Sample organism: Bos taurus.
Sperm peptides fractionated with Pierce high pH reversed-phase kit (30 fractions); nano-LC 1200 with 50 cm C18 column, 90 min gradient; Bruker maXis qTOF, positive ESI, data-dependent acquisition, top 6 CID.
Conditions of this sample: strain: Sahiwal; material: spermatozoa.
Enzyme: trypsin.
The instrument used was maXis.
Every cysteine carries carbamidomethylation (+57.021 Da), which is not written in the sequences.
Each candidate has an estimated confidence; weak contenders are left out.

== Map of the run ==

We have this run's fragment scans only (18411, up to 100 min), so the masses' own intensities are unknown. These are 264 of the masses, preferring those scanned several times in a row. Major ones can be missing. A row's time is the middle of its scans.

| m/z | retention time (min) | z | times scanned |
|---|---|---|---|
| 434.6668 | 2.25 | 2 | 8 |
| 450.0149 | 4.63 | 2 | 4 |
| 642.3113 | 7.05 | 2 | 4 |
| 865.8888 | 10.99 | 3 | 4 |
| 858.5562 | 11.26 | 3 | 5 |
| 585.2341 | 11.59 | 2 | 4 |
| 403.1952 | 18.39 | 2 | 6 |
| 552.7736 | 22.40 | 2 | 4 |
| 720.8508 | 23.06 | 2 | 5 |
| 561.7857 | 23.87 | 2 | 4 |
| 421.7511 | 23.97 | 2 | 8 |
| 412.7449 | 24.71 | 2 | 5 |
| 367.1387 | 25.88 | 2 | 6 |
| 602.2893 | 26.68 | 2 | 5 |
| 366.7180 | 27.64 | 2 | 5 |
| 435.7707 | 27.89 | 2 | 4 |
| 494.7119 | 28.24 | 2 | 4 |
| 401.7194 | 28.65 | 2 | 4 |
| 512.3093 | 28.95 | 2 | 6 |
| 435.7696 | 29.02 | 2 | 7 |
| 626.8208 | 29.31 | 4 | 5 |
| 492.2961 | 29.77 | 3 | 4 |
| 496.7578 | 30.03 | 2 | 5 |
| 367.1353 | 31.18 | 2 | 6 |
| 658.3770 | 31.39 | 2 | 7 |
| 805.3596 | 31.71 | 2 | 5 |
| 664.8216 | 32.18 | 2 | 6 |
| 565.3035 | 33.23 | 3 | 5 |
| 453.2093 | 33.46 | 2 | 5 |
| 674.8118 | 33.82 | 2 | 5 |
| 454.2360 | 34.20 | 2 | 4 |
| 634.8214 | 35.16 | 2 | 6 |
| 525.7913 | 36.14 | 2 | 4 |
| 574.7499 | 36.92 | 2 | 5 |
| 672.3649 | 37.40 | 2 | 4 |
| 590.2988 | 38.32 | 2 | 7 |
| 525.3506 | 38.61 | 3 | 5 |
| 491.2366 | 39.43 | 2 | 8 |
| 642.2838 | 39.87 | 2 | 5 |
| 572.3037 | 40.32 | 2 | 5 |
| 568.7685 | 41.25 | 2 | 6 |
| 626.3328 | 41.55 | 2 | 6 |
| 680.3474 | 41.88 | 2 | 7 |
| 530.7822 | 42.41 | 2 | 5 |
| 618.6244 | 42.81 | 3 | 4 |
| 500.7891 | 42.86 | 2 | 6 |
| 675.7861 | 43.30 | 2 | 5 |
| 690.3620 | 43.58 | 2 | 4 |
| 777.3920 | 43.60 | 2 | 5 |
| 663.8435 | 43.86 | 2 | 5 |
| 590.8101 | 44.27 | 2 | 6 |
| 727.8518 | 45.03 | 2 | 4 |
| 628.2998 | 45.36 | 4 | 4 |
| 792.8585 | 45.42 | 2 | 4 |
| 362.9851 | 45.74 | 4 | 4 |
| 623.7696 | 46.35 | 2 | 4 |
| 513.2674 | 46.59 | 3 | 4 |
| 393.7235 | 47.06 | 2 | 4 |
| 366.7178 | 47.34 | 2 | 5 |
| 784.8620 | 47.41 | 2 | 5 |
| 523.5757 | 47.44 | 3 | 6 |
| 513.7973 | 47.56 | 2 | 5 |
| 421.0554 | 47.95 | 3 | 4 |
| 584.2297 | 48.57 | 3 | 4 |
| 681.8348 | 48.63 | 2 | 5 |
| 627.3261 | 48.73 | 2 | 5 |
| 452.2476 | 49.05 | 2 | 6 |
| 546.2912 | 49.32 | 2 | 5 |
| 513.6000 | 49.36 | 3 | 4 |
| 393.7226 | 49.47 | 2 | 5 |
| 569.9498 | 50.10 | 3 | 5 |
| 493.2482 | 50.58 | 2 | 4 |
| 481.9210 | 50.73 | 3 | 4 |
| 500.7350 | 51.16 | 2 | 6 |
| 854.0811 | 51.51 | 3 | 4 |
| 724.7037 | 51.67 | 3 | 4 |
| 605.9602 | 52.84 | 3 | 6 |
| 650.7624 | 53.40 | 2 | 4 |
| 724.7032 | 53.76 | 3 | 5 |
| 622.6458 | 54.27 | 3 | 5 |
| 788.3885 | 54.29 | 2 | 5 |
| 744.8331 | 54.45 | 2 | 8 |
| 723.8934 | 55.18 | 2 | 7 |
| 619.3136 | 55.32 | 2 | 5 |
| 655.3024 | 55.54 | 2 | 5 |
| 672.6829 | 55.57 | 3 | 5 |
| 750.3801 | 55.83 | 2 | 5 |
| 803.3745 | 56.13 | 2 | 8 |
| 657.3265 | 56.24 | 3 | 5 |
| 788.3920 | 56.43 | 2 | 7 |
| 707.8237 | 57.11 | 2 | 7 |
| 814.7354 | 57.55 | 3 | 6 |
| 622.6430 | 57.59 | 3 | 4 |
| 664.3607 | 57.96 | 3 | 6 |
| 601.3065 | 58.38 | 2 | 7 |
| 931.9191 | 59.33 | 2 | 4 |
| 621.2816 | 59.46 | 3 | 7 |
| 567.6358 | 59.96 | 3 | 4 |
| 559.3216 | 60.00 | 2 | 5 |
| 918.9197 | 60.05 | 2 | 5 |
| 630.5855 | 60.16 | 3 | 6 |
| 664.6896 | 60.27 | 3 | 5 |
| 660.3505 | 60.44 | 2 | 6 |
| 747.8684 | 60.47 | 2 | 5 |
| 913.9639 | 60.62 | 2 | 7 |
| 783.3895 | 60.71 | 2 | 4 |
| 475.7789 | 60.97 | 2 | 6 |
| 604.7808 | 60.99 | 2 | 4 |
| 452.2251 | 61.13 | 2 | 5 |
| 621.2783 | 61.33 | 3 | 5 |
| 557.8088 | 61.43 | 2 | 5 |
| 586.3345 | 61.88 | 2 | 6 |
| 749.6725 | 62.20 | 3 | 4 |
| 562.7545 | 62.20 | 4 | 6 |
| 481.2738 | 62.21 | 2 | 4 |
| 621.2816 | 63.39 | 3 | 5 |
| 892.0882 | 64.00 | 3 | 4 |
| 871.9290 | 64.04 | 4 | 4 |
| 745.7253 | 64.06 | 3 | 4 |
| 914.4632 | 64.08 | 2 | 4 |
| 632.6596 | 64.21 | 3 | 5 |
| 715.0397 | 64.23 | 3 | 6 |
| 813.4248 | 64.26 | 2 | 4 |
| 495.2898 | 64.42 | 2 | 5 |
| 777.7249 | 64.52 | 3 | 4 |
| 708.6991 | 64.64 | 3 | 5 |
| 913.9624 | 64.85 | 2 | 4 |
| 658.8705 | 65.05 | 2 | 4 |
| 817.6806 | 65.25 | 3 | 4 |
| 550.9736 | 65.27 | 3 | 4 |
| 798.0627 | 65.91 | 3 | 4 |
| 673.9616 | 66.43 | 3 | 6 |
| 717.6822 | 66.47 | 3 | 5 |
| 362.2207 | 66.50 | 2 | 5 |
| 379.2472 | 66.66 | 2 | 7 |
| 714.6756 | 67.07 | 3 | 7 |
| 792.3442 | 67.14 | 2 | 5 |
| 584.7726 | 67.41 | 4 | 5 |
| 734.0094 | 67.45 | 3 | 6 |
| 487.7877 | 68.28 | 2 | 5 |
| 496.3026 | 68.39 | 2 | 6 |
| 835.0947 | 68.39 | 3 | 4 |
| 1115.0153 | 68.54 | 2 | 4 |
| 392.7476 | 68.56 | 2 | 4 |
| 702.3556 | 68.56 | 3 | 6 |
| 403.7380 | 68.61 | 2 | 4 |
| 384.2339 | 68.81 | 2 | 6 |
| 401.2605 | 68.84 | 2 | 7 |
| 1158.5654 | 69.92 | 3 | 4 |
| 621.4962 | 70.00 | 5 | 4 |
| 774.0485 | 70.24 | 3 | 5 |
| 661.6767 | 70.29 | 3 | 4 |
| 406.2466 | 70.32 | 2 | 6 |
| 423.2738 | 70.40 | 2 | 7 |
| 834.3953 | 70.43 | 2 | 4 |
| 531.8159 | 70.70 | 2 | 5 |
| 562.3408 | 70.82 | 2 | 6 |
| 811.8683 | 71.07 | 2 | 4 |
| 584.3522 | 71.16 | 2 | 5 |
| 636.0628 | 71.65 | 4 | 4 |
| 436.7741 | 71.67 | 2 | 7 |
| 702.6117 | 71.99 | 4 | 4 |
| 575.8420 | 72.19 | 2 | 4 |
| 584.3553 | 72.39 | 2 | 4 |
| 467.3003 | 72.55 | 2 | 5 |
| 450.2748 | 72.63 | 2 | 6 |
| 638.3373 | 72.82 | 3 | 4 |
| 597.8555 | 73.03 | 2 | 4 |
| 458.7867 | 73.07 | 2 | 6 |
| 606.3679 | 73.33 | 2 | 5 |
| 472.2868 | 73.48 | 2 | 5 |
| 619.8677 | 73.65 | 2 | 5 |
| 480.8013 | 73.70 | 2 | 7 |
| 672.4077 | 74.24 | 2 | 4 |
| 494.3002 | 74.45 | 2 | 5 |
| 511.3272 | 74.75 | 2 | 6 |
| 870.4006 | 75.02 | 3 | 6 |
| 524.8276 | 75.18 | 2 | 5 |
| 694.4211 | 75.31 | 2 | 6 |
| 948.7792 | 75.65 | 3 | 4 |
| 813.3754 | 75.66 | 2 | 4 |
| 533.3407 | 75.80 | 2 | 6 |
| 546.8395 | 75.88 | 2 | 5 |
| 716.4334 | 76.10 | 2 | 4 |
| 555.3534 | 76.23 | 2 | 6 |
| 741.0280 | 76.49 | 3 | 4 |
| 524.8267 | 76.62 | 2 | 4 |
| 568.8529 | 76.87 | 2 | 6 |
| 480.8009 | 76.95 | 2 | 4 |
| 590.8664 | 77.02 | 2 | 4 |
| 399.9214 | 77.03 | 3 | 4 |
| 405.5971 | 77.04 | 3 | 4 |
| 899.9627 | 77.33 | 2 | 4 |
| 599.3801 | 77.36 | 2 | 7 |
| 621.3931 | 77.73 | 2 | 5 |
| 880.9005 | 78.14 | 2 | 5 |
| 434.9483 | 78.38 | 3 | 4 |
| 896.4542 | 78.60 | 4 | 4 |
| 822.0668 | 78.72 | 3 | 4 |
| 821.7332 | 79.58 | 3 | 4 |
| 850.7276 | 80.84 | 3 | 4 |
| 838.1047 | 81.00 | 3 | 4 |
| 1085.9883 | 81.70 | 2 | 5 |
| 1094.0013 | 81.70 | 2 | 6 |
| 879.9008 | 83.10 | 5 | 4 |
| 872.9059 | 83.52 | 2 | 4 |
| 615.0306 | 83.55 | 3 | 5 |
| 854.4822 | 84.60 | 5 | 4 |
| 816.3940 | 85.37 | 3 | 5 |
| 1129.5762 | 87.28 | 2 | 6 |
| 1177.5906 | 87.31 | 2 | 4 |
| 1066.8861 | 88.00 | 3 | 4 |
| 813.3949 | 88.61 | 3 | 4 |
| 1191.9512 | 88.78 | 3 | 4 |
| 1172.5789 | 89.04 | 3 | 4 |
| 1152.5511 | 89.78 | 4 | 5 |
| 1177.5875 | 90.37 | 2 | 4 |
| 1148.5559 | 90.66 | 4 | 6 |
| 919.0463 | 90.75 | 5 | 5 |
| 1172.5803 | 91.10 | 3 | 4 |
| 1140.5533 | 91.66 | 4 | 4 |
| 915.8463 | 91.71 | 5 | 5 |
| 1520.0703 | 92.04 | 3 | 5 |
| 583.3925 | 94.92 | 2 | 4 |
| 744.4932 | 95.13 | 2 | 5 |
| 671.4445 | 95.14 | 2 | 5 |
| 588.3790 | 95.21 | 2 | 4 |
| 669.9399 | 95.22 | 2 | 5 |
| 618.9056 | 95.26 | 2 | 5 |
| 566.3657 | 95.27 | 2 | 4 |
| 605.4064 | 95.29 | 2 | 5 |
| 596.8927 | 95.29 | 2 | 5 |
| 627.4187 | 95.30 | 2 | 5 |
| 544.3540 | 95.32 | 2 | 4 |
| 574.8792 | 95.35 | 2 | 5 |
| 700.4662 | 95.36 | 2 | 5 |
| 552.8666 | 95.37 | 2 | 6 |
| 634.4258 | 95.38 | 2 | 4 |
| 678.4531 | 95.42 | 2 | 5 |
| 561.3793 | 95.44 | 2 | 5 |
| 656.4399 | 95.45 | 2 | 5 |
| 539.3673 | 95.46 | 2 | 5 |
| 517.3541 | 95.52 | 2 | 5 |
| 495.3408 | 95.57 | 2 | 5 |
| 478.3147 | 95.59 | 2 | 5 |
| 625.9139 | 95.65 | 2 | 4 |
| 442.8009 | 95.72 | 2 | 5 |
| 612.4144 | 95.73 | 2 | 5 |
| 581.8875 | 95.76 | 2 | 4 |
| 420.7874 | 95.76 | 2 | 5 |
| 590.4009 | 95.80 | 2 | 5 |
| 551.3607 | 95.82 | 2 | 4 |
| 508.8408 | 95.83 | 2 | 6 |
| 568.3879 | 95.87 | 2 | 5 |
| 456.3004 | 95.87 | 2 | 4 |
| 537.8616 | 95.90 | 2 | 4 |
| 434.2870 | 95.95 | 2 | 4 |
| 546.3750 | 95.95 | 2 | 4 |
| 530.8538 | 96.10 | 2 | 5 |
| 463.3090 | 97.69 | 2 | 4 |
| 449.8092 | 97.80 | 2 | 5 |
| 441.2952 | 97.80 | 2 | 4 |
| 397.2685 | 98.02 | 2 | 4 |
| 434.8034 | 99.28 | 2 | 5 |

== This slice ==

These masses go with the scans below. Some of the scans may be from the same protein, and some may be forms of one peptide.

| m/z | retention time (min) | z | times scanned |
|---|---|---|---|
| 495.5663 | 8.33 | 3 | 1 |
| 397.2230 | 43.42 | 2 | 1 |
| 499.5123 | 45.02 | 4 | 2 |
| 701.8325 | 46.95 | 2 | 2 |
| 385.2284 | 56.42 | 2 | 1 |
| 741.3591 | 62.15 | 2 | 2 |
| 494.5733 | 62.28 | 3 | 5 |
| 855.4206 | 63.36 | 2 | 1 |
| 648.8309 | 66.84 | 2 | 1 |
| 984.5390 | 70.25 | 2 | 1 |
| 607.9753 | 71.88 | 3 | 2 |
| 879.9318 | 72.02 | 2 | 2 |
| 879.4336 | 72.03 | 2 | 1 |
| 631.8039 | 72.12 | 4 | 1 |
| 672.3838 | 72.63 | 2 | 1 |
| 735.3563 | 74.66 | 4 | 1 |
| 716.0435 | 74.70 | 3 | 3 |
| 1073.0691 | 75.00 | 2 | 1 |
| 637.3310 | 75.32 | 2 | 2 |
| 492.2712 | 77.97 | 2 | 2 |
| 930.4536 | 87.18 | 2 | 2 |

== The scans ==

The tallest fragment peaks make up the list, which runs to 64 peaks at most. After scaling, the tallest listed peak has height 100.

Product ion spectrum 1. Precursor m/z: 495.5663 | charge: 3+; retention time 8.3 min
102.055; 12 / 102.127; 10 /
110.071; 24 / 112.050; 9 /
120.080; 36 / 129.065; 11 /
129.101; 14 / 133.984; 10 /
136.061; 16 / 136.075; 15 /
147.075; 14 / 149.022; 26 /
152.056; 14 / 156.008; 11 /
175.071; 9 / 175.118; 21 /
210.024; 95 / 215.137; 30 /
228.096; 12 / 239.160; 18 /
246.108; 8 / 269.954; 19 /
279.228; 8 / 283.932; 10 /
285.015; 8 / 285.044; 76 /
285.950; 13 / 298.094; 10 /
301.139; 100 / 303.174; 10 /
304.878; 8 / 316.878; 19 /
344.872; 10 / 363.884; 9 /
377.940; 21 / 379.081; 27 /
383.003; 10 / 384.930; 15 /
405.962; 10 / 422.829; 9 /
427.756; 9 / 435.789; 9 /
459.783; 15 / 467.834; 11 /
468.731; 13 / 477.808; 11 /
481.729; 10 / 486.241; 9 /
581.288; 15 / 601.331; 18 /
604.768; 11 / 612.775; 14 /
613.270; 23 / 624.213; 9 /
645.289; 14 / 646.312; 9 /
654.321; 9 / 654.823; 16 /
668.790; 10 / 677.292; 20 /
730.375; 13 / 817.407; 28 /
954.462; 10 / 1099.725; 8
Sequence: LEQCHSEANLQR, probability 0.99
Protein: Acrosin-binding protein (ACRBP, E1B7S8)
Peak labels: 102.055 = immonium E, 110.071 = immonium H, 175.118 = y1, 215.137 = a2, 303.174 = y2, 468.731 = y8-H2O^2, 601.331 = y5, 612.775 = y10-H2O^2, 613.270 = y10-NH3^2, 677.292 = y11-H2O^2, 730.375 = y6, 817.407 = y7, 954.462 = y8

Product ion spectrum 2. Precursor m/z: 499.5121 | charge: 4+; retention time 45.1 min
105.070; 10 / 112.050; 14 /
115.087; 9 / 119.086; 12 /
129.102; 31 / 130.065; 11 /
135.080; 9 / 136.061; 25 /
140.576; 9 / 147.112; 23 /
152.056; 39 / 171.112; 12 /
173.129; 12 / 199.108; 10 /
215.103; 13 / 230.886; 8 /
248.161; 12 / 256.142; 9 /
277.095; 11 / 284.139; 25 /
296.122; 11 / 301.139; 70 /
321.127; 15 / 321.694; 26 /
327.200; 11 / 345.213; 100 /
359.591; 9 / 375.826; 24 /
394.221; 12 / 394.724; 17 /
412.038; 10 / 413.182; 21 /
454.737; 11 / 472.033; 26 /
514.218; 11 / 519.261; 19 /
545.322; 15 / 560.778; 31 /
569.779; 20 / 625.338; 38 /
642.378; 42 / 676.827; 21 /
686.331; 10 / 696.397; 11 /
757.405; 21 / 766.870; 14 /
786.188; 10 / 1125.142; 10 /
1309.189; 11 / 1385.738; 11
Sequence: KRNPEPWETVDPTVPTK selected as M+1, probability 0.99
Protein: Chromosome 10 C15orf48 homolog (C10H15orf48, A5PK67)
Peak labels: 129.102 = y1-H2O, 147.112 = y1, 171.112 = int PT-CO, 199.108 = int PT, 215.103 = int VD, 248.161 = y2, 256.142 = int PW-CO, 284.139 = int PW, 321.694 = y6^2, 327.200 = y3-H2O, 345.213 = y3, 413.182 = int EPW, 454.737 = b7^2, 519.261 = b8^2, 545.322 = y5, 560.778 = b9-H2O^2, 569.779 = b9^2, 625.338 = b5, 642.378 = y6, 676.827 = b11^2, 757.405 = y7, 766.870 = b13-H2O^2

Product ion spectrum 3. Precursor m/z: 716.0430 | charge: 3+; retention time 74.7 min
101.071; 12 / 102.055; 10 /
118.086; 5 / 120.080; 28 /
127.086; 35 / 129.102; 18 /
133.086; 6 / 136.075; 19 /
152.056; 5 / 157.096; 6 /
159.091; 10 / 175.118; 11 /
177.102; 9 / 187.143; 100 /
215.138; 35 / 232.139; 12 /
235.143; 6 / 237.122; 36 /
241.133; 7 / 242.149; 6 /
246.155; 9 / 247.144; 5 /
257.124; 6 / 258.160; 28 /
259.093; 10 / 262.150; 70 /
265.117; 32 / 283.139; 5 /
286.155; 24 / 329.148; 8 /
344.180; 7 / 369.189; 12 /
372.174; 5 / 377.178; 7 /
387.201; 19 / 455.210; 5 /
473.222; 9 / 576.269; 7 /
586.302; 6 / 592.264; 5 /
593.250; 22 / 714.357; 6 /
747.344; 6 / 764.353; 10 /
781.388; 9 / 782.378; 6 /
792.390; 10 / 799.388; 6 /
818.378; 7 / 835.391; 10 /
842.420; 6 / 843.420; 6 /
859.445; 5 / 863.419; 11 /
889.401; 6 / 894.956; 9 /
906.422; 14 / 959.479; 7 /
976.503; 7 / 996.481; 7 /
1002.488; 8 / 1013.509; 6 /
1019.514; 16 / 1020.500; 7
Sequence: TIEELQQKILCTKAENAR selected as M+1, probability 0.50 / TIEELQQKILCTKAEN(+0.98)AR, probability 0.20
Deamidation and a 13C precursor both add about 1 Da.
Peak labels (first sequence): 101.071 = immonium Q, 102.055 = immonium E, 175.118 = y1, 187.143 = a2, 215.138 = b2, 246.155 = y2, 344.180 = b3, 372.174 = int IEE, 455.210 = b4-H2O, 473.222 = b4, 586.302 = b5, 714.357 = b6, 842.420 = b7, 843.420 = b7+i

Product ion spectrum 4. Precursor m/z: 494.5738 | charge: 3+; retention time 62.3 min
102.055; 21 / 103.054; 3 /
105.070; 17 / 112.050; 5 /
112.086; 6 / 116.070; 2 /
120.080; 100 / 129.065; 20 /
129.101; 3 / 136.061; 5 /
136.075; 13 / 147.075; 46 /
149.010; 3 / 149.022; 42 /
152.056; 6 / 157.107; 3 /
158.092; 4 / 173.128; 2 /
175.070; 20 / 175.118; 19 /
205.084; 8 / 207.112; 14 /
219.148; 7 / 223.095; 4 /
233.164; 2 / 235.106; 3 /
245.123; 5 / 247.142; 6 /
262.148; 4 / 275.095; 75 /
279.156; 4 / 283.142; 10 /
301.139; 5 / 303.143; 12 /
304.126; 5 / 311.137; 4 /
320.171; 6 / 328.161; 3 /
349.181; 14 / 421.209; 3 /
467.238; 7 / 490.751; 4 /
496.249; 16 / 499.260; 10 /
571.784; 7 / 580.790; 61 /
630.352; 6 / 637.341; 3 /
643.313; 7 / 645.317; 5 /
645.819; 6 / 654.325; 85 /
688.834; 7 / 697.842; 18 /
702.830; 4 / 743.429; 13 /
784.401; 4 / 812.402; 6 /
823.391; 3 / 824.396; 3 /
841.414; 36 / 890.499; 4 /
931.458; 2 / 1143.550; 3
Sequence: SSFYRPTFFSSR, probability 0.99
Protein: Keratin-associated protein (KRTAP13-1, A1A4M9) (or a close relative)
Peak labels: 112.086 = immonium R-NH3, 120.080 = immonium F, 136.075 = immonium Y, 147.075 = a2, 157.107 = y1-H2O, 158.092 = y1-NH3, 175.070 = b2, 175.118 = y1, 207.112 = int SF-CO, 235.106 = int SF, 245.123 = y2-NH3, 262.148 = y2, 283.142 = int FY-CO, 304.126 = b3-H2O, 311.137 = int FY, 320.171 = int YR, 349.181 = y3, 421.209 = y7^2, 467.238 = int FYR, 490.751 = y8-NH3^2, 496.249 = y4, 499.260 = y8^2, 571.784 = y9-H2O^2, 580.790 = y9^2, 643.313 = y5, 645.317 = y10-H2O^2, 645.819 = y10-H2O^2+i, 654.325 = y10^2, 688.834 = y11-H2O^2, 697.842 = y11^2, 841.414 = y7, 1143.550 = y9-NH3

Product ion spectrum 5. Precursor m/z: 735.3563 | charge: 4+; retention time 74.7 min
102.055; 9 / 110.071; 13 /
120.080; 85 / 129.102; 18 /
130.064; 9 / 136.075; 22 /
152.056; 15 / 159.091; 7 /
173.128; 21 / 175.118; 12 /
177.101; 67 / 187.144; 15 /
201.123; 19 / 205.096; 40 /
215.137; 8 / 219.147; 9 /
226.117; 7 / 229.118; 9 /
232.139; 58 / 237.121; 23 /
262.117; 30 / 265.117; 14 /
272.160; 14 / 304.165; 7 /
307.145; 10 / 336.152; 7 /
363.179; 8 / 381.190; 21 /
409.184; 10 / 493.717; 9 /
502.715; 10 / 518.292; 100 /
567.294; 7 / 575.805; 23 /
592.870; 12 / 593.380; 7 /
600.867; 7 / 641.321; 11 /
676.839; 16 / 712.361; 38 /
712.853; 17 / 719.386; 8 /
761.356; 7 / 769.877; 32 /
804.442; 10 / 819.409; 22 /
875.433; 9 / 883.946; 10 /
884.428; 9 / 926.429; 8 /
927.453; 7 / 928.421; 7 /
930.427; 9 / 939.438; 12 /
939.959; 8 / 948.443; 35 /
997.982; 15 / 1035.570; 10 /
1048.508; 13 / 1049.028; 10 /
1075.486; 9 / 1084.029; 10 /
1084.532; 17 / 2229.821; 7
Sequence: GFGFVTYATVEEVDAAMN(+0.98)ARPHKVDGR, probability 0.99
Protein: Heterogeneous nuclear ribonucleoprotein A1 (HNRNPA1, P09867)
Peak labels: 102.055 = immonium E, 110.071 = immonium H, 120.080 = immonium F, 136.075 = immonium Y, 173.128 = int VT-CO, 175.118 = y1, 177.101 = a2, 201.123 = int VT, 205.096 = b2, 229.118 = int VE, 232.139 = y2, 237.121 = int TY-CO, 262.117 = b3, 265.117 = int TY, 272.160 = int ATV, 304.165 = int GFV, 336.152 = int TYA, 381.190 = a4, 409.184 = b4, 518.292 = y9^2, 567.294 = y10-NH3^2, 575.805 = y10^2, 641.321 = y11^2, 676.839 = y12^2, 712.361 = y13^2, 761.356 = y14-NH3^2, 769.877 = y14^2, 819.409 = y15^2, 926.429 = b9-H2O, 939.438 = y17-H2O^2, 948.443 = y17^2, 997.982 = y18^2, 1035.570 = y9, 1048.508 = y19^2, 1084.029 = y20^2, 1084.532 = y20^2+i

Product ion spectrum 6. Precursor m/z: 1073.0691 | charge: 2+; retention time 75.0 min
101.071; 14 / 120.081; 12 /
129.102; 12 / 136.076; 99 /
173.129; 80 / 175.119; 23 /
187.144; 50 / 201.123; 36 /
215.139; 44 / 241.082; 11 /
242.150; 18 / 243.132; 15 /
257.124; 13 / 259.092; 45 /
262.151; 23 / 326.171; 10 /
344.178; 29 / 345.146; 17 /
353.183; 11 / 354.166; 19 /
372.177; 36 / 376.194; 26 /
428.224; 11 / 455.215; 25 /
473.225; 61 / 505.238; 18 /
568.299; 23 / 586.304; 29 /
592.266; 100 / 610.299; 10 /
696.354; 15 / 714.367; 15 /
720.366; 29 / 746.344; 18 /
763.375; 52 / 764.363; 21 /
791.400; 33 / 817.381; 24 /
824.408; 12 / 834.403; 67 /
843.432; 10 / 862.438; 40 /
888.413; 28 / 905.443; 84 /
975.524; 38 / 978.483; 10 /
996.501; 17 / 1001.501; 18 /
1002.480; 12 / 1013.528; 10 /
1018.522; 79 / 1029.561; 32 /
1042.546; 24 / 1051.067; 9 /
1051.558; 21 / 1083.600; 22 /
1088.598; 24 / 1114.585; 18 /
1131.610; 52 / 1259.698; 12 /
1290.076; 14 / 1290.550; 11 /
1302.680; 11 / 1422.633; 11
Sequence: TIEELQQKILCTKAENAR, probability 0.90
Peak labels: 101.071 = immonium Q, 175.119 = y1, 187.144 = a2, 215.139 = b2, 326.171 = b3-H2O, 344.178 = b3, 354.166 = int IEE-H2O, 372.177 = int IEE, 455.215 = b4-H2O, 473.225 = b4, 568.299 = b5-H2O, 586.304 = b5, 696.354 = b6-H2O, 714.367 = b6, 824.408 = b7-H2O, 1013.528 = y17-H2O^2, 1083.600 = b9

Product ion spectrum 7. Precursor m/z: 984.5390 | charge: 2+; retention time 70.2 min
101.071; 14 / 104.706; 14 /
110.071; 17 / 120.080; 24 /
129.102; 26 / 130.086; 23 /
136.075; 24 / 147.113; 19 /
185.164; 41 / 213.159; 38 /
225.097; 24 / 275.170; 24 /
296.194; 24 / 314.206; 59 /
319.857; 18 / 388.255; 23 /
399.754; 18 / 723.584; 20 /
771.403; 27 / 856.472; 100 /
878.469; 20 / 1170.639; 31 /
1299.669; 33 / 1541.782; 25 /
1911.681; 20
Sequence: LVTINQEWKPIEELQK, probability 0.99
Protein: Chromosome 10 C15orf48 homolog (C10H15orf48, A5PK67)
Peak labels: 101.071 = immonium Q, 129.102 = y1-H2O, 130.086 = y1-NH3, 147.113 = y1, 185.164 = a2, 213.159 = b2, 275.170 = y2, 296.194 = b3-H2O, 314.206 = b3, 388.255 = y3, 771.403 = y12^2, 856.472 = y7, 878.469 = y14^2, 1170.639 = y9, 1299.669 = y10, 1541.782 = y12

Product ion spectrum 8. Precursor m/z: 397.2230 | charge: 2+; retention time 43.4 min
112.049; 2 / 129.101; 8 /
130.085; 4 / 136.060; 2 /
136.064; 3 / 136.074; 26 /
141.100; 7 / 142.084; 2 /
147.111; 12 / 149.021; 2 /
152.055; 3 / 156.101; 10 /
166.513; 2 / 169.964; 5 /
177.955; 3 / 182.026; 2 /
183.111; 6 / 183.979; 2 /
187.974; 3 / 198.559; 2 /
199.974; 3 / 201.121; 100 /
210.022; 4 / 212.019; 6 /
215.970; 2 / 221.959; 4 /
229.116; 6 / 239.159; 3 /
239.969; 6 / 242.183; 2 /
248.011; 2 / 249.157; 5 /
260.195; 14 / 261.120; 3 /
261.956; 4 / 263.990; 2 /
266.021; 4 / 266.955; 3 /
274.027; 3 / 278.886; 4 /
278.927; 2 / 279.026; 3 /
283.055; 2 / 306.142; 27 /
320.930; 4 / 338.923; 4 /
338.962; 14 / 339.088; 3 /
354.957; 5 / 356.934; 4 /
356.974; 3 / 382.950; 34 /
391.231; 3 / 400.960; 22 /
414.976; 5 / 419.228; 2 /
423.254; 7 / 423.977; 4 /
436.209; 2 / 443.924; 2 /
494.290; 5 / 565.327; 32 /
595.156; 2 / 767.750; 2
Sequence: DIAAYIK, probability 0.85
Protein: Dynein light chain 2, cytoplasmic (DYNLL2, Q3MHR3)
Peak labels: 129.101 = y1-H2O, 130.085 = y1-NH3, 136.074 = immonium Y, 147.111 = y1, 201.121 = a2, 229.116 = b2, 242.183 = y2-H2O, 260.195 = y2, 306.142 = int AAY, 423.254 = y3, 494.290 = y4, 565.327 = y5

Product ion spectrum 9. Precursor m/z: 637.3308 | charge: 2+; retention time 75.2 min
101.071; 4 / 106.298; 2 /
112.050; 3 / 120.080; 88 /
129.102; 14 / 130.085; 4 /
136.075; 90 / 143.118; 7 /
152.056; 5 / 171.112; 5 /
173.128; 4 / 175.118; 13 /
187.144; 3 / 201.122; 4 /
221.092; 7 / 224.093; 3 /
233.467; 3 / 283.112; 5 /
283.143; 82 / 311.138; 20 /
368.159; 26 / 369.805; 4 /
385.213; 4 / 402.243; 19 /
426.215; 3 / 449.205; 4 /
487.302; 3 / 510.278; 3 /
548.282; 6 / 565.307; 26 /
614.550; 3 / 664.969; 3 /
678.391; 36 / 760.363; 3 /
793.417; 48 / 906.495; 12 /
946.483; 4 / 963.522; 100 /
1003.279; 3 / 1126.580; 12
Sequence: FYGLDLYGGLR, probability 0.99
Protein: Acrosin-binding protein (ACRBP, E1B7S8)
Peak labels: 120.080 = immonium F, 136.075 = immonium Y, 143.118 = int GL-CO, 171.112 = int GL, 175.118 = y1, 221.092 = int YG, 283.143 = a2, 311.138 = b2, 368.159 = b3, 385.213 = y4-NH3, 402.243 = y4, 548.282 = y5-NH3, 565.307 = y5, 678.391 = y6, 793.417 = y7, 906.495 = y8, 963.522 = y9, 1126.580 = y10

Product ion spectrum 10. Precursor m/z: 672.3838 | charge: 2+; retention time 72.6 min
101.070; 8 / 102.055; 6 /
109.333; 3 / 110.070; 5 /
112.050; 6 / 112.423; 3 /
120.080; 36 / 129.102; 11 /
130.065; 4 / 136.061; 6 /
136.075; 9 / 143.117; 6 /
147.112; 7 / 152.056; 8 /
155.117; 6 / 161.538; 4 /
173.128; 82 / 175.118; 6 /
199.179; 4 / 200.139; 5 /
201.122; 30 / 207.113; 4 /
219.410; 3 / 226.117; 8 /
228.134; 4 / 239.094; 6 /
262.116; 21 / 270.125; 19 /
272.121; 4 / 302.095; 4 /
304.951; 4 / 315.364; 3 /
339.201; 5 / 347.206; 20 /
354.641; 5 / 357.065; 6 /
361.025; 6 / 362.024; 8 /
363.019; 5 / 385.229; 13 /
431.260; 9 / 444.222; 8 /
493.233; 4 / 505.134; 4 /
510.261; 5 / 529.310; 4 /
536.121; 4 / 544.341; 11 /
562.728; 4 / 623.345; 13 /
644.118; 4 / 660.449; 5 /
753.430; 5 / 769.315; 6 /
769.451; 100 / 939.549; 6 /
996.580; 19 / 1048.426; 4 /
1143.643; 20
Sequence: TVFGGIPQLGNLK, probability 0.99
Protein: Hyaluronidase (Q5U7L5)
Peak labels: 101.070 = immonium Q, 120.080 = immonium F, 129.102 = y1-H2O, 147.112 = y1, 173.128 = a2, 200.139 = int NL-CO, 201.122 = b2, 226.117 = int PQ, 228.134 = int NL, 262.116 = int FGG, 339.201 = int IPQ, 385.229 = y7^2, 431.260 = y4, 444.222 = b5-H2O, 510.261 = int PQLGN, 544.341 = y5, 623.345 = int PQLGNL, 769.451 = y7, 939.549 = y9, 996.580 = y10, 1143.643 = y11

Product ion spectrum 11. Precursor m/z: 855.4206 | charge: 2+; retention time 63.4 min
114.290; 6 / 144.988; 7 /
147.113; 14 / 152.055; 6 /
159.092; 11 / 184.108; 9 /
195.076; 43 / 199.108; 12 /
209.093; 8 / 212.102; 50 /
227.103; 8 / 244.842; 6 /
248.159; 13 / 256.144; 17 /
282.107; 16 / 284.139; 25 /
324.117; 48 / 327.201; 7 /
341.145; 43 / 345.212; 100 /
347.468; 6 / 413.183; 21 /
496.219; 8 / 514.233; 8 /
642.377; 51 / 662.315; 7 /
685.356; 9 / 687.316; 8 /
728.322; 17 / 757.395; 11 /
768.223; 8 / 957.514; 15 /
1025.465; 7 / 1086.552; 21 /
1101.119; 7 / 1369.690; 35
Sequence: NPEPWETVDPTVPTK, probability 0.99
Protein: Chromosome 10 C15orf48 homolog (C10H15orf48, A5PK67)
Peak labels: 147.113 = y1, 159.092 = immonium W, 184.108 = a2, 195.076 = b2-NH3, 199.108 = int PT, 209.093 = int PE-H2O, 212.102 = b2, 227.103 = int PE, 248.159 = y2, 256.144 = int PW-CO, 284.139 = int PW, 324.117 = b3-NH3, 327.201 = y3-H2O, 341.145 = b3, 345.212 = y3, 413.183 = int EPW, 642.377 = y6, 685.356 = y12^2, 728.322 = int PWETVD, 757.395 = y7, 957.514 = y9, 1086.552 = y10, 1369.690 = y12

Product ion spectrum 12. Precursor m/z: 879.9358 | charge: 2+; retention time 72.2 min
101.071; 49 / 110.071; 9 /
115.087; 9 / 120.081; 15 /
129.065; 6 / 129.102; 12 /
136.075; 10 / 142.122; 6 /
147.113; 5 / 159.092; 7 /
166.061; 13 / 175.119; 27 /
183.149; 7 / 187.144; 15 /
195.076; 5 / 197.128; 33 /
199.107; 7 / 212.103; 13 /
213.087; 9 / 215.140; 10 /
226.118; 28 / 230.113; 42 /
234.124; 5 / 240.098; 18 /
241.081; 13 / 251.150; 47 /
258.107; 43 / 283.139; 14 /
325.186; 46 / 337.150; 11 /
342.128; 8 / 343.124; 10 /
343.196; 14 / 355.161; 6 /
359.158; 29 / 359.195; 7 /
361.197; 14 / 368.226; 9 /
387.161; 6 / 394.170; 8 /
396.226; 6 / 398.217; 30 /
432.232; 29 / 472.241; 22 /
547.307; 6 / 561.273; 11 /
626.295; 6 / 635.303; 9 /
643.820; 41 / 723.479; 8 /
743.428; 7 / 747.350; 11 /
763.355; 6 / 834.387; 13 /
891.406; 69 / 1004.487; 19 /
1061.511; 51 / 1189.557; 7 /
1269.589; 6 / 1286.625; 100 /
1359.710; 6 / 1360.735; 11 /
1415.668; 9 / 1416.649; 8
Sequence: ITQEPQGLGSWEAWR selected as M+1, probability 0.99
Protein: Sperm acrosome membrane-associated protein 3 (SPACA3, A6QQ77)
Peak labels: 101.071 = immonium Q, 159.092 = immonium W, 175.119 = y1, 187.144 = a2, 197.128 = b2-H2O, 212.103 = int TQ-H2O, 215.140 = b2, 226.118 = int PQ, 230.113 = int TQ, 240.098 = int QE-H2O, 258.107 = int QE, 283.139 = int PQG, 325.186 = b3-H2O, 337.150 = int QEP-H2O, 343.196 = b3, 355.161 = int QEP, 359.158 = int TQE, 361.197 = y2, 396.226 = int PQGL, 432.232 = y3, 472.241 = b4, 561.273 = y4, 635.303 = y11-NH3^2, 643.820 = y11^2, 747.350 = y5, 763.355 = y13-H2O^2, 834.387 = y6, 891.406 = y7, 1004.487 = y8, 1061.511 = y9, 1189.557 = y10, 1269.589 = y11-NH3, 1286.625 = y11, 1415.668 = y12

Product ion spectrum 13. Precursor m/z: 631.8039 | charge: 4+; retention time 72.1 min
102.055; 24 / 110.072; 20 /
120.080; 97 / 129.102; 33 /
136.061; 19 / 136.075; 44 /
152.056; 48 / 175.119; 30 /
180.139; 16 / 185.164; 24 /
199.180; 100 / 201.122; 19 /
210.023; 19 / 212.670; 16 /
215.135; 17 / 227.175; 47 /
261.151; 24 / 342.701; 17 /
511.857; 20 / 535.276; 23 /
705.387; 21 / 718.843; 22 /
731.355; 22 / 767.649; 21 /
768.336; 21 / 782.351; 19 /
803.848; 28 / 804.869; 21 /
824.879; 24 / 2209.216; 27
Sequence: not identified

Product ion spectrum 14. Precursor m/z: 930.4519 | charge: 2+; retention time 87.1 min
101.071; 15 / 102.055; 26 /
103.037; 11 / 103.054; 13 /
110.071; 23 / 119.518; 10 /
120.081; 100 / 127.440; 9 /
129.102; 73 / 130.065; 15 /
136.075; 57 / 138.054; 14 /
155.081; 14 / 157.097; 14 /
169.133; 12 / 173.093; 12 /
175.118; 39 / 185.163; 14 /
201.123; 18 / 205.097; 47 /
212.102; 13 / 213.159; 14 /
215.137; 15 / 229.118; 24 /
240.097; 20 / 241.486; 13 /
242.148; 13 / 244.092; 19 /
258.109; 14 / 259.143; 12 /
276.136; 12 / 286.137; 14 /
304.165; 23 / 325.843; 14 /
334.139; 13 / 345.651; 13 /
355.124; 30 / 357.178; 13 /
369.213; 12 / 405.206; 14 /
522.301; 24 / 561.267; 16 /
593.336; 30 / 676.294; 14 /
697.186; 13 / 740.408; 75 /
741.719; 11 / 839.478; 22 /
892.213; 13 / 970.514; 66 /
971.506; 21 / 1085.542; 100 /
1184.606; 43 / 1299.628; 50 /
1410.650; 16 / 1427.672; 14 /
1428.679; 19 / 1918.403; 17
Sequence: FGVEQN(+0.98)VDMVFASFIR, probability 0.99
Protein: Pyruvate kinase (PKM2, Q3ZC87)
Peak labels: 101.071 = immonium Q, 102.055 = immonium E, 120.081 = immonium F, 129.102 = int GV-CO, 157.097 = int GV, 175.118 = y1, 201.123 = int VE-CO, 205.097 = b2, 229.118 = int VE, 240.097 = int EQ-H2O, 244.092 = int QN(+0.98), 258.109 = int EQ, 286.137 = int GVE, 304.165 = b3, 357.178 = int VEQ, 522.301 = y4, 561.267 = b5, 593.336 = y5, 676.294 = b6, 740.408 = y6, 839.478 = y7, 970.514 = y8, 1085.542 = y9, 1184.606 = y10, 1299.628 = y11, 1410.650 = y12-NH3, 1427.672 = y12, 1428.679 = y12+i

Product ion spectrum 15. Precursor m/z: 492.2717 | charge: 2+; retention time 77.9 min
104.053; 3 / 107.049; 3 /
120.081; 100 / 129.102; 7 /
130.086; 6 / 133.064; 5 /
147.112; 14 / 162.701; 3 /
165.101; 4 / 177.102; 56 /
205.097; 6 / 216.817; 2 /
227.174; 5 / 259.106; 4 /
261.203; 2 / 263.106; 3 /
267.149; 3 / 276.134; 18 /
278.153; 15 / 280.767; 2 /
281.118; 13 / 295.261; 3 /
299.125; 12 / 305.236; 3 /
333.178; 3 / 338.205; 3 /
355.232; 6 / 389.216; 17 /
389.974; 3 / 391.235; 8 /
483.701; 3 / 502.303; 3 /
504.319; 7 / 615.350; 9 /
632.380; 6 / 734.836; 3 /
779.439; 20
Sequence: GFFQLLMK, probability 0.99
Protein: Chromosome 10 C15orf48 homolog (C10H15orf48, A5PK67)
Peak labels: 104.053 = immonium M, 120.081 = immonium F, 129.102 = y1-H2O, 130.086 = y1-NH3, 147.112 = y1, 177.102 = a2, 205.097 = b2, 227.174 = int LL, 276.134 = int FQ, 278.153 = y2, 355.232 = int QLL, 389.216 = int FQL, 391.235 = y3, 502.303 = int FQLL, 504.319 = y4, 615.350 = y5-NH3, 632.380 = y5, 779.439 = y6

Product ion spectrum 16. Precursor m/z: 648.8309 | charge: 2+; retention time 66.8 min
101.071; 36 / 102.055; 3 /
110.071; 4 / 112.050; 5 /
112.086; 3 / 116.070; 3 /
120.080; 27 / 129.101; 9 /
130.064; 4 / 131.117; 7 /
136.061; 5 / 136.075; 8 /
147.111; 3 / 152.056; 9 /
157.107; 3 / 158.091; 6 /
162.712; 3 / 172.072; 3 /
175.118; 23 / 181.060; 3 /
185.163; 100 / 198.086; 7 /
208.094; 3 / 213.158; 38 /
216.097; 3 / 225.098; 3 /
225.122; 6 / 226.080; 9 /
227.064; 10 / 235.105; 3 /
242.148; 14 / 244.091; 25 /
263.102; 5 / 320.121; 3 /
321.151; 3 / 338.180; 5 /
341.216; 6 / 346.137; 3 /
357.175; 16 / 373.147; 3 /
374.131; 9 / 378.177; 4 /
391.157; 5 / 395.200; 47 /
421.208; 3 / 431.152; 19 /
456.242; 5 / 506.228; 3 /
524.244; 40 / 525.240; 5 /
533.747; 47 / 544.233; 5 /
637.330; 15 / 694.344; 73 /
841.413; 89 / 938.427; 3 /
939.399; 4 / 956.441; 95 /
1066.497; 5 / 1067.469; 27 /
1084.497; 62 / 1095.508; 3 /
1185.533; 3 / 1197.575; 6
Sequence: VLQDFGLEGYR, probability 0.99
Protein: Sperm acrosome membrane-associated protein 3 (SPACA3, A6QQ77)
Peak labels: 101.071 = immonium Q, 102.055 = immonium E, 112.086 = immonium R-NH3, 120.080 = immonium F, 136.075 = immonium Y, 157.107 = y1-H2O, 158.091 = y1-NH3, 175.118 = y1, 185.163 = a2, 213.158 = b2, 216.097 = int QD-CO, 235.105 = int DF-CO, 242.148 = int LQ, 244.091 = int QD, 263.102 = int DF, 320.121 = int DFG, 321.151 = y2-NH3, 338.180 = y2, 341.216 = b3, 357.175 = int LQD, 378.177 = y3-NH3, 391.157 = int QDF, 395.200 = y3, 421.208 = y7^2, 456.242 = b4, 506.228 = y4-H2O, 524.244 = y4, 533.747 = y9-H2O^2, 637.330 = y5, 694.344 = y6, 841.413 = y7, 938.427 = y8-H2O, 956.441 = y8, 1066.497 = y9-H2O, 1067.469 = y9-NH3, 1084.497 = y9, 1197.575 = y10

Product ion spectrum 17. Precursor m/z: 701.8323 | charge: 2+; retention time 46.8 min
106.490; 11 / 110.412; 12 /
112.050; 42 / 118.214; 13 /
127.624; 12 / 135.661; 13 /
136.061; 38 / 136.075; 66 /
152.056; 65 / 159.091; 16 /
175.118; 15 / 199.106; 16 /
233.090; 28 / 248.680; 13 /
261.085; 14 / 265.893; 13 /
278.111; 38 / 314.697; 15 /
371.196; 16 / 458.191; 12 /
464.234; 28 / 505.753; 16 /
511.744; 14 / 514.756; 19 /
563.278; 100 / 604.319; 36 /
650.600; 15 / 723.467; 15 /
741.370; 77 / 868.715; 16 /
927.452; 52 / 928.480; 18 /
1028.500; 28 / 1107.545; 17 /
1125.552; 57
Sequence: YNPTWHCIVGR, probability 0.99
Protein: Dynein light chain 2, cytoplasmic (DYNLL2, Q3MHR3) (or a close relative)
Peak labels: 136.075 = immonium Y, 159.091 = immonium W, 175.118 = y1, 199.106 = int PT, 261.085 = b2-NH3, 278.111 = b2, 371.196 = y6^2, 464.234 = y7^2, 505.753 = y8-H2O^2, 514.756 = y8^2, 563.278 = y9^2, 604.319 = y5, 741.370 = y6, 927.452 = y7, 1028.500 = y8, 1107.545 = y9-H2O, 1125.552 = y9

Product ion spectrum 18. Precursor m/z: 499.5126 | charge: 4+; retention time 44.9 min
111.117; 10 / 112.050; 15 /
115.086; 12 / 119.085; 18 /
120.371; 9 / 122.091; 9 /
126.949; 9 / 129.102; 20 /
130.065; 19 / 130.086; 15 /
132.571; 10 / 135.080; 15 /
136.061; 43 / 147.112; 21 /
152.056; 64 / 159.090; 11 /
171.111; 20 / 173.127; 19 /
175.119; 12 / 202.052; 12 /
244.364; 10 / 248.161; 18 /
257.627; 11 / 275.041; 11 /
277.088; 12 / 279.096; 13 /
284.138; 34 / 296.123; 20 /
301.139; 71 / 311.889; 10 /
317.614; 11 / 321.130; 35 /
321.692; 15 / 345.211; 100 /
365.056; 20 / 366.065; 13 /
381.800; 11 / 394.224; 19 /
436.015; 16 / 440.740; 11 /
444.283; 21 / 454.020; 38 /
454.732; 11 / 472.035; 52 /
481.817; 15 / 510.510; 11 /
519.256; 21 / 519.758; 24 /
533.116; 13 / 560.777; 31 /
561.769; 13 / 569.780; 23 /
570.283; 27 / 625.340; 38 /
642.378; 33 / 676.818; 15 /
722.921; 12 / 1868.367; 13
Sequence: KRNPEPWETVDPTVPTK selected as M+1, probability 0.99
Protein: Chromosome 10 C15orf48 homolog (C10H15orf48, A5PK67)
Peak labels: 129.102 = y1-H2O, 130.086 = y1-NH3, 147.112 = y1, 159.090 = immonium W, 248.161 = y2, 321.692 = y6^2, 345.211 = y3, 444.283 = y4, 454.732 = b7^2, 519.256 = b8^2, 519.758 = b8^2+i, 560.777 = b9-H2O^2, 569.780 = b9^2, 570.283 = b9^2+i, 625.340 = b5, 642.378 = y6, 676.818 = b11^2

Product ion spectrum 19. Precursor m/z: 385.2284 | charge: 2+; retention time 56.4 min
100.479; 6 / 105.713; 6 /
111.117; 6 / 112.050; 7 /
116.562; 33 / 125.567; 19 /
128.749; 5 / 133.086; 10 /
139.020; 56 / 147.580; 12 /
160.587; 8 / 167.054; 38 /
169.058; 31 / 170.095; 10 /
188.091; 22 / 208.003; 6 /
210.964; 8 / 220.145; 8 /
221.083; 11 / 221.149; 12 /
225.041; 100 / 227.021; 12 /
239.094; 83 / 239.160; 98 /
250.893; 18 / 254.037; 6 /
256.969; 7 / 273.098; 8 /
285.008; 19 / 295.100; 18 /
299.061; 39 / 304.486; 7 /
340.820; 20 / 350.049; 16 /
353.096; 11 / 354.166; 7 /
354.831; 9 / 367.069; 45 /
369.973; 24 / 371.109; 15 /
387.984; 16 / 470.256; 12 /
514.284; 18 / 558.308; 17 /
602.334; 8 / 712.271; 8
Sequence: none found

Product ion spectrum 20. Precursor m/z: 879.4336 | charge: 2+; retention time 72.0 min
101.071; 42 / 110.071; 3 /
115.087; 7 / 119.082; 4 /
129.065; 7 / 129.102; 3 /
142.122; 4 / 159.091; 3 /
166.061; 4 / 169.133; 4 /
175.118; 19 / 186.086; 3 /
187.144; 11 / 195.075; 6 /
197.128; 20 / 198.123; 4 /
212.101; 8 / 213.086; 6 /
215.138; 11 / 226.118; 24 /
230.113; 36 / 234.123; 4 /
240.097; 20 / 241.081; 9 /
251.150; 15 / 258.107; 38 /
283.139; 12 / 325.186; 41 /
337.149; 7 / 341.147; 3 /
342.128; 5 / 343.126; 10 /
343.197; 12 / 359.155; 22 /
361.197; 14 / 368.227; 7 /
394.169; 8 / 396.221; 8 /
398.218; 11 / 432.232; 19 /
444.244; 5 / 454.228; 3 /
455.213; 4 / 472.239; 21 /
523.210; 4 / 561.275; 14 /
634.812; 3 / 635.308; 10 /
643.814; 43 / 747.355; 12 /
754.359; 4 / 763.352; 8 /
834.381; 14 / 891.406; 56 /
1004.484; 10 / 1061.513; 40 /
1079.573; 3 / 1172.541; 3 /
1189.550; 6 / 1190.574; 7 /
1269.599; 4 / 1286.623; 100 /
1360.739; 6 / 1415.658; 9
Sequence: ITQEPQGLGSWEAWR, probability 0.99
Protein: Sperm acrosome membrane-associated protein 3 (SPACA3, A6QQ77)
Peak labels: 101.071 = immonium Q, 159.091 = immonium W, 175.118 = y1, 186.086 = int QG, 187.144 = a2, 197.128 = b2-H2O, 198.123 = int PQ-CO, 212.101 = int TQ-H2O, 215.138 = b2, 226.118 = int PQ, 230.113 = int TQ, 240.097 = int QE-H2O, 258.107 = int QE, 283.139 = int PQG, 325.186 = b3-H2O, 343.197 = b3, 359.155 = int TQE, 361.197 = y2, 396.221 = int PQGL, 432.232 = y3, 444.244 = a4, 454.228 = b4-H2O, 455.213 = b4-NH3, 472.239 = b4, 561.275 = y4, 634.812 = y11-H2O^2, 635.308 = y11-NH3^2, 643.814 = y11^2, 747.355 = y5, 754.359 = b7, 763.352 = y13-H2O^2, 834.381 = y6, 891.406 = y7, 1004.484 = y8, 1061.513 = y9, 1172.541 = y10-NH3, 1269.599 = y11-NH3, 1286.623 = y11, 1415.658 = y12

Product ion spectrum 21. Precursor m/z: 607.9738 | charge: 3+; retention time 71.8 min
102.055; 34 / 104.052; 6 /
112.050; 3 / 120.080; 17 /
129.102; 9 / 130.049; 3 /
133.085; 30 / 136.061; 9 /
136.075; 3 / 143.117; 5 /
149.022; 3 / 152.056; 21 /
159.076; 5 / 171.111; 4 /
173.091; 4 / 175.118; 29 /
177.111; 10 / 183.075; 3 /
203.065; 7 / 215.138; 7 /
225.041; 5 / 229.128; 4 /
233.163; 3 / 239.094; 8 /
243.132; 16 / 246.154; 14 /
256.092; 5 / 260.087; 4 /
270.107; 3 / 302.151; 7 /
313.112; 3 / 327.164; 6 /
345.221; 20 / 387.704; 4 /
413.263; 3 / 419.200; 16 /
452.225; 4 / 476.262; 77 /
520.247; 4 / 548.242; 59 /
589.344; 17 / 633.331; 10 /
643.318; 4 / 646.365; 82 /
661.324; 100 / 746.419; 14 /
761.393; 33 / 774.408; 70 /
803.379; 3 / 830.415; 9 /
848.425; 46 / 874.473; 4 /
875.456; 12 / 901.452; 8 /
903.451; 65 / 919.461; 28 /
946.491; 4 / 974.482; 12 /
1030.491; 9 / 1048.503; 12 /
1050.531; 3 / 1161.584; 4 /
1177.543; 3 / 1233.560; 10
Sequence: RFDEILEASDGIMVAR, probability 0.99
Protein: Pyruvate kinase (PKM2, Q3ZC87)
Peak labels: 102.055 = immonium E, 104.052 = immonium M, 120.080 = immonium F, 143.117 = int GI-CO, 159.076 = int AS, 171.111 = int GI, 175.118 = y1, 203.065 = int SD, 215.138 = int EI-CO, 229.128 = y2-NH3, 243.132 = int EI, 246.154 = y2, 260.087 = int SDG, 302.151 = int GIM, 345.221 = y3, 387.704 = b6^2, 419.200 = b3, 452.225 = b7^2, 476.262 = y4, 520.247 = a4, 548.242 = b4, 589.344 = y5, 633.331 = a5, 643.318 = b5-H2O, 646.365 = y6, 661.324 = b5, 746.419 = a6, 761.393 = y7, 774.408 = b6, 830.415 = y8-H2O, 848.425 = y8, 875.456 = a7, 901.452 = y9-H2O, 903.451 = b7, 919.461 = y9, 946.491 = a8, 974.482 = b8, 1030.491 = y10-H2O, 1048.503 = y10, 1161.584 = y11, 1233.560 = b11

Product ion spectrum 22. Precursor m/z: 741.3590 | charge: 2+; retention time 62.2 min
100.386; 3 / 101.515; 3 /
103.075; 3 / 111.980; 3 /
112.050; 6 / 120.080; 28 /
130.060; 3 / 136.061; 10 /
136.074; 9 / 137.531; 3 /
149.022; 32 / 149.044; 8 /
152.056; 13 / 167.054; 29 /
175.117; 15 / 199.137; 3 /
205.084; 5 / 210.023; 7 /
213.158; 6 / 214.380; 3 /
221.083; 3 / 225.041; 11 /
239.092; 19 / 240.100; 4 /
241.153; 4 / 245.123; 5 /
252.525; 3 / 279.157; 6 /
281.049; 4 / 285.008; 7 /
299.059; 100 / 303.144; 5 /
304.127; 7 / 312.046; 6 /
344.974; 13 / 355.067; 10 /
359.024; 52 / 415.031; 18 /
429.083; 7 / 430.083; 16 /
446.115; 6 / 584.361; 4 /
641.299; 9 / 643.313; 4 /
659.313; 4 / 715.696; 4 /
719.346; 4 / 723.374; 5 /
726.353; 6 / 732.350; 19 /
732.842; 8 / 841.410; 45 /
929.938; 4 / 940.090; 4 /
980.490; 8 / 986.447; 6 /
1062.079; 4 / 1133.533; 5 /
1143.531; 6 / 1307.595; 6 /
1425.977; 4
Same neutral mass as scan 4, in a different charge state and at about the same time. Recurring here: that scan's y1, y5 and y7.
Sequence: SSFYRPTFFSSR, probability 0.90
Protein: Keratin-associated protein (KRTAP13-1, A1A4M9) (or a close relative)
Peak labels: 120.080 = immonium F, 136.074 = immonium Y, 175.117 = y1, 245.123 = y2-NH3, 304.127 = b3-H2O, 641.299 = b5, 643.313 = y5, 726.353 = y6-H2O, 732.350 = p-H2O^2, 732.842 = p-NH3^2, 841.410 = y7, 980.490 = y8-NH3, 1133.533 = b9, 1307.595 = b11

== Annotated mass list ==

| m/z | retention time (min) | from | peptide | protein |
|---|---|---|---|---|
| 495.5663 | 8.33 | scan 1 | LEQCHSEANLQR | ACRBP |
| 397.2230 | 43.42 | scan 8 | DIAAYIK | DYNLL2 |
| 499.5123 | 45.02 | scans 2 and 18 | KRNPEPWETVDPTVPTK selected as M+1 | C10H15orf48 |
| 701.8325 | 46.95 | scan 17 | YNPTWHCIVGR | DYNLL2 (or a close relative) |
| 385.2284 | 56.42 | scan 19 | no label | - |
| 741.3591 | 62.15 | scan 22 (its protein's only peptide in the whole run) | SSFYRPTFFSSR | KRTAP13-1 (or a close relative) (rests on one peptide) |
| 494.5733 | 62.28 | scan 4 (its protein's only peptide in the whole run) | SSFYRPTFFSSR | KRTAP13-1 (or a close relative) (rests on one peptide) |
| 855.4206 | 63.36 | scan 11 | NPEPWETVDPTVPTK | C10H15orf48 |
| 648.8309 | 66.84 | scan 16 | VLQDFGLEGYR | SPACA3 |
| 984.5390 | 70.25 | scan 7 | LVTINQEWKPIEELQK | C10H15orf48 |
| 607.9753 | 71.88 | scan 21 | RFDEILEASDGIMVAR | PKM2 |
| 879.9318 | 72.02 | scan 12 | ITQEPQGLGSWEAWR selected as M+1 | SPACA3 |
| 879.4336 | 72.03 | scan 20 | ITQEPQGLGSWEAWR | SPACA3 |
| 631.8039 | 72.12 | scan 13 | no label | - |
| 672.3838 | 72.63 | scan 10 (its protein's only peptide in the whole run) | TVFGGIPQLGNLK | Hyaluronidase (Q5U7L5) (rests on one peptide) |
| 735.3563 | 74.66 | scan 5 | GFGFVTYATVEEVDAAMN(+0.98)ARPHKVDGR | HNRNPA1 |
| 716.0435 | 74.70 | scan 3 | TIEELQQKILCTKAENAR selected as M+1 (uncertain) | - |
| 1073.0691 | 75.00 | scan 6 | TIEELQQKILCTKAENAR | - |
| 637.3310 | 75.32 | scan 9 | FYGLDLYGGLR | ACRBP |
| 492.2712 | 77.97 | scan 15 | GFFQLLMK | C10H15orf48 |
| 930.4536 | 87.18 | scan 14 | FGVEQN(+0.98)VDMVFASFIR | PKM2 |

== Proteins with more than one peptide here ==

- Scans 1 and 9: 2 peptides of Acrosin-binding protein (ACRBP, E1B7S8). These scans cover residues 381-392 and 427-437 of its 542 residues.
- Scans 2, 7, 11, 15 and 18: 4 peptides of Chromosome 10 C15orf48 homolog (C10H15orf48, A5PK67). These scans cover residues 2-9 and 45-77 of its 83 residues.
- Scans 8 and 17: 2 peptides of Dynein light chain 2, cytoplasmic (DYNLL2, Q3MHR3). These scans cover residues 37-43 and 50-60 of its 89 residues. 1 of the peptides could also come from a close relative.
- Scans 12, 16 and 20: 2 peptides of Sperm acrosome membrane-associated protein 3 (SPACA3, A6QQ77). These scans cover residues 46-56 and 132-146 of its 163 residues.
- Scans 14 and 21: 2 peptides of Pyruvate kinase (PKM2, Q3ZC87). These scans cover residues 265-280 and 313-328 of its 565 residues.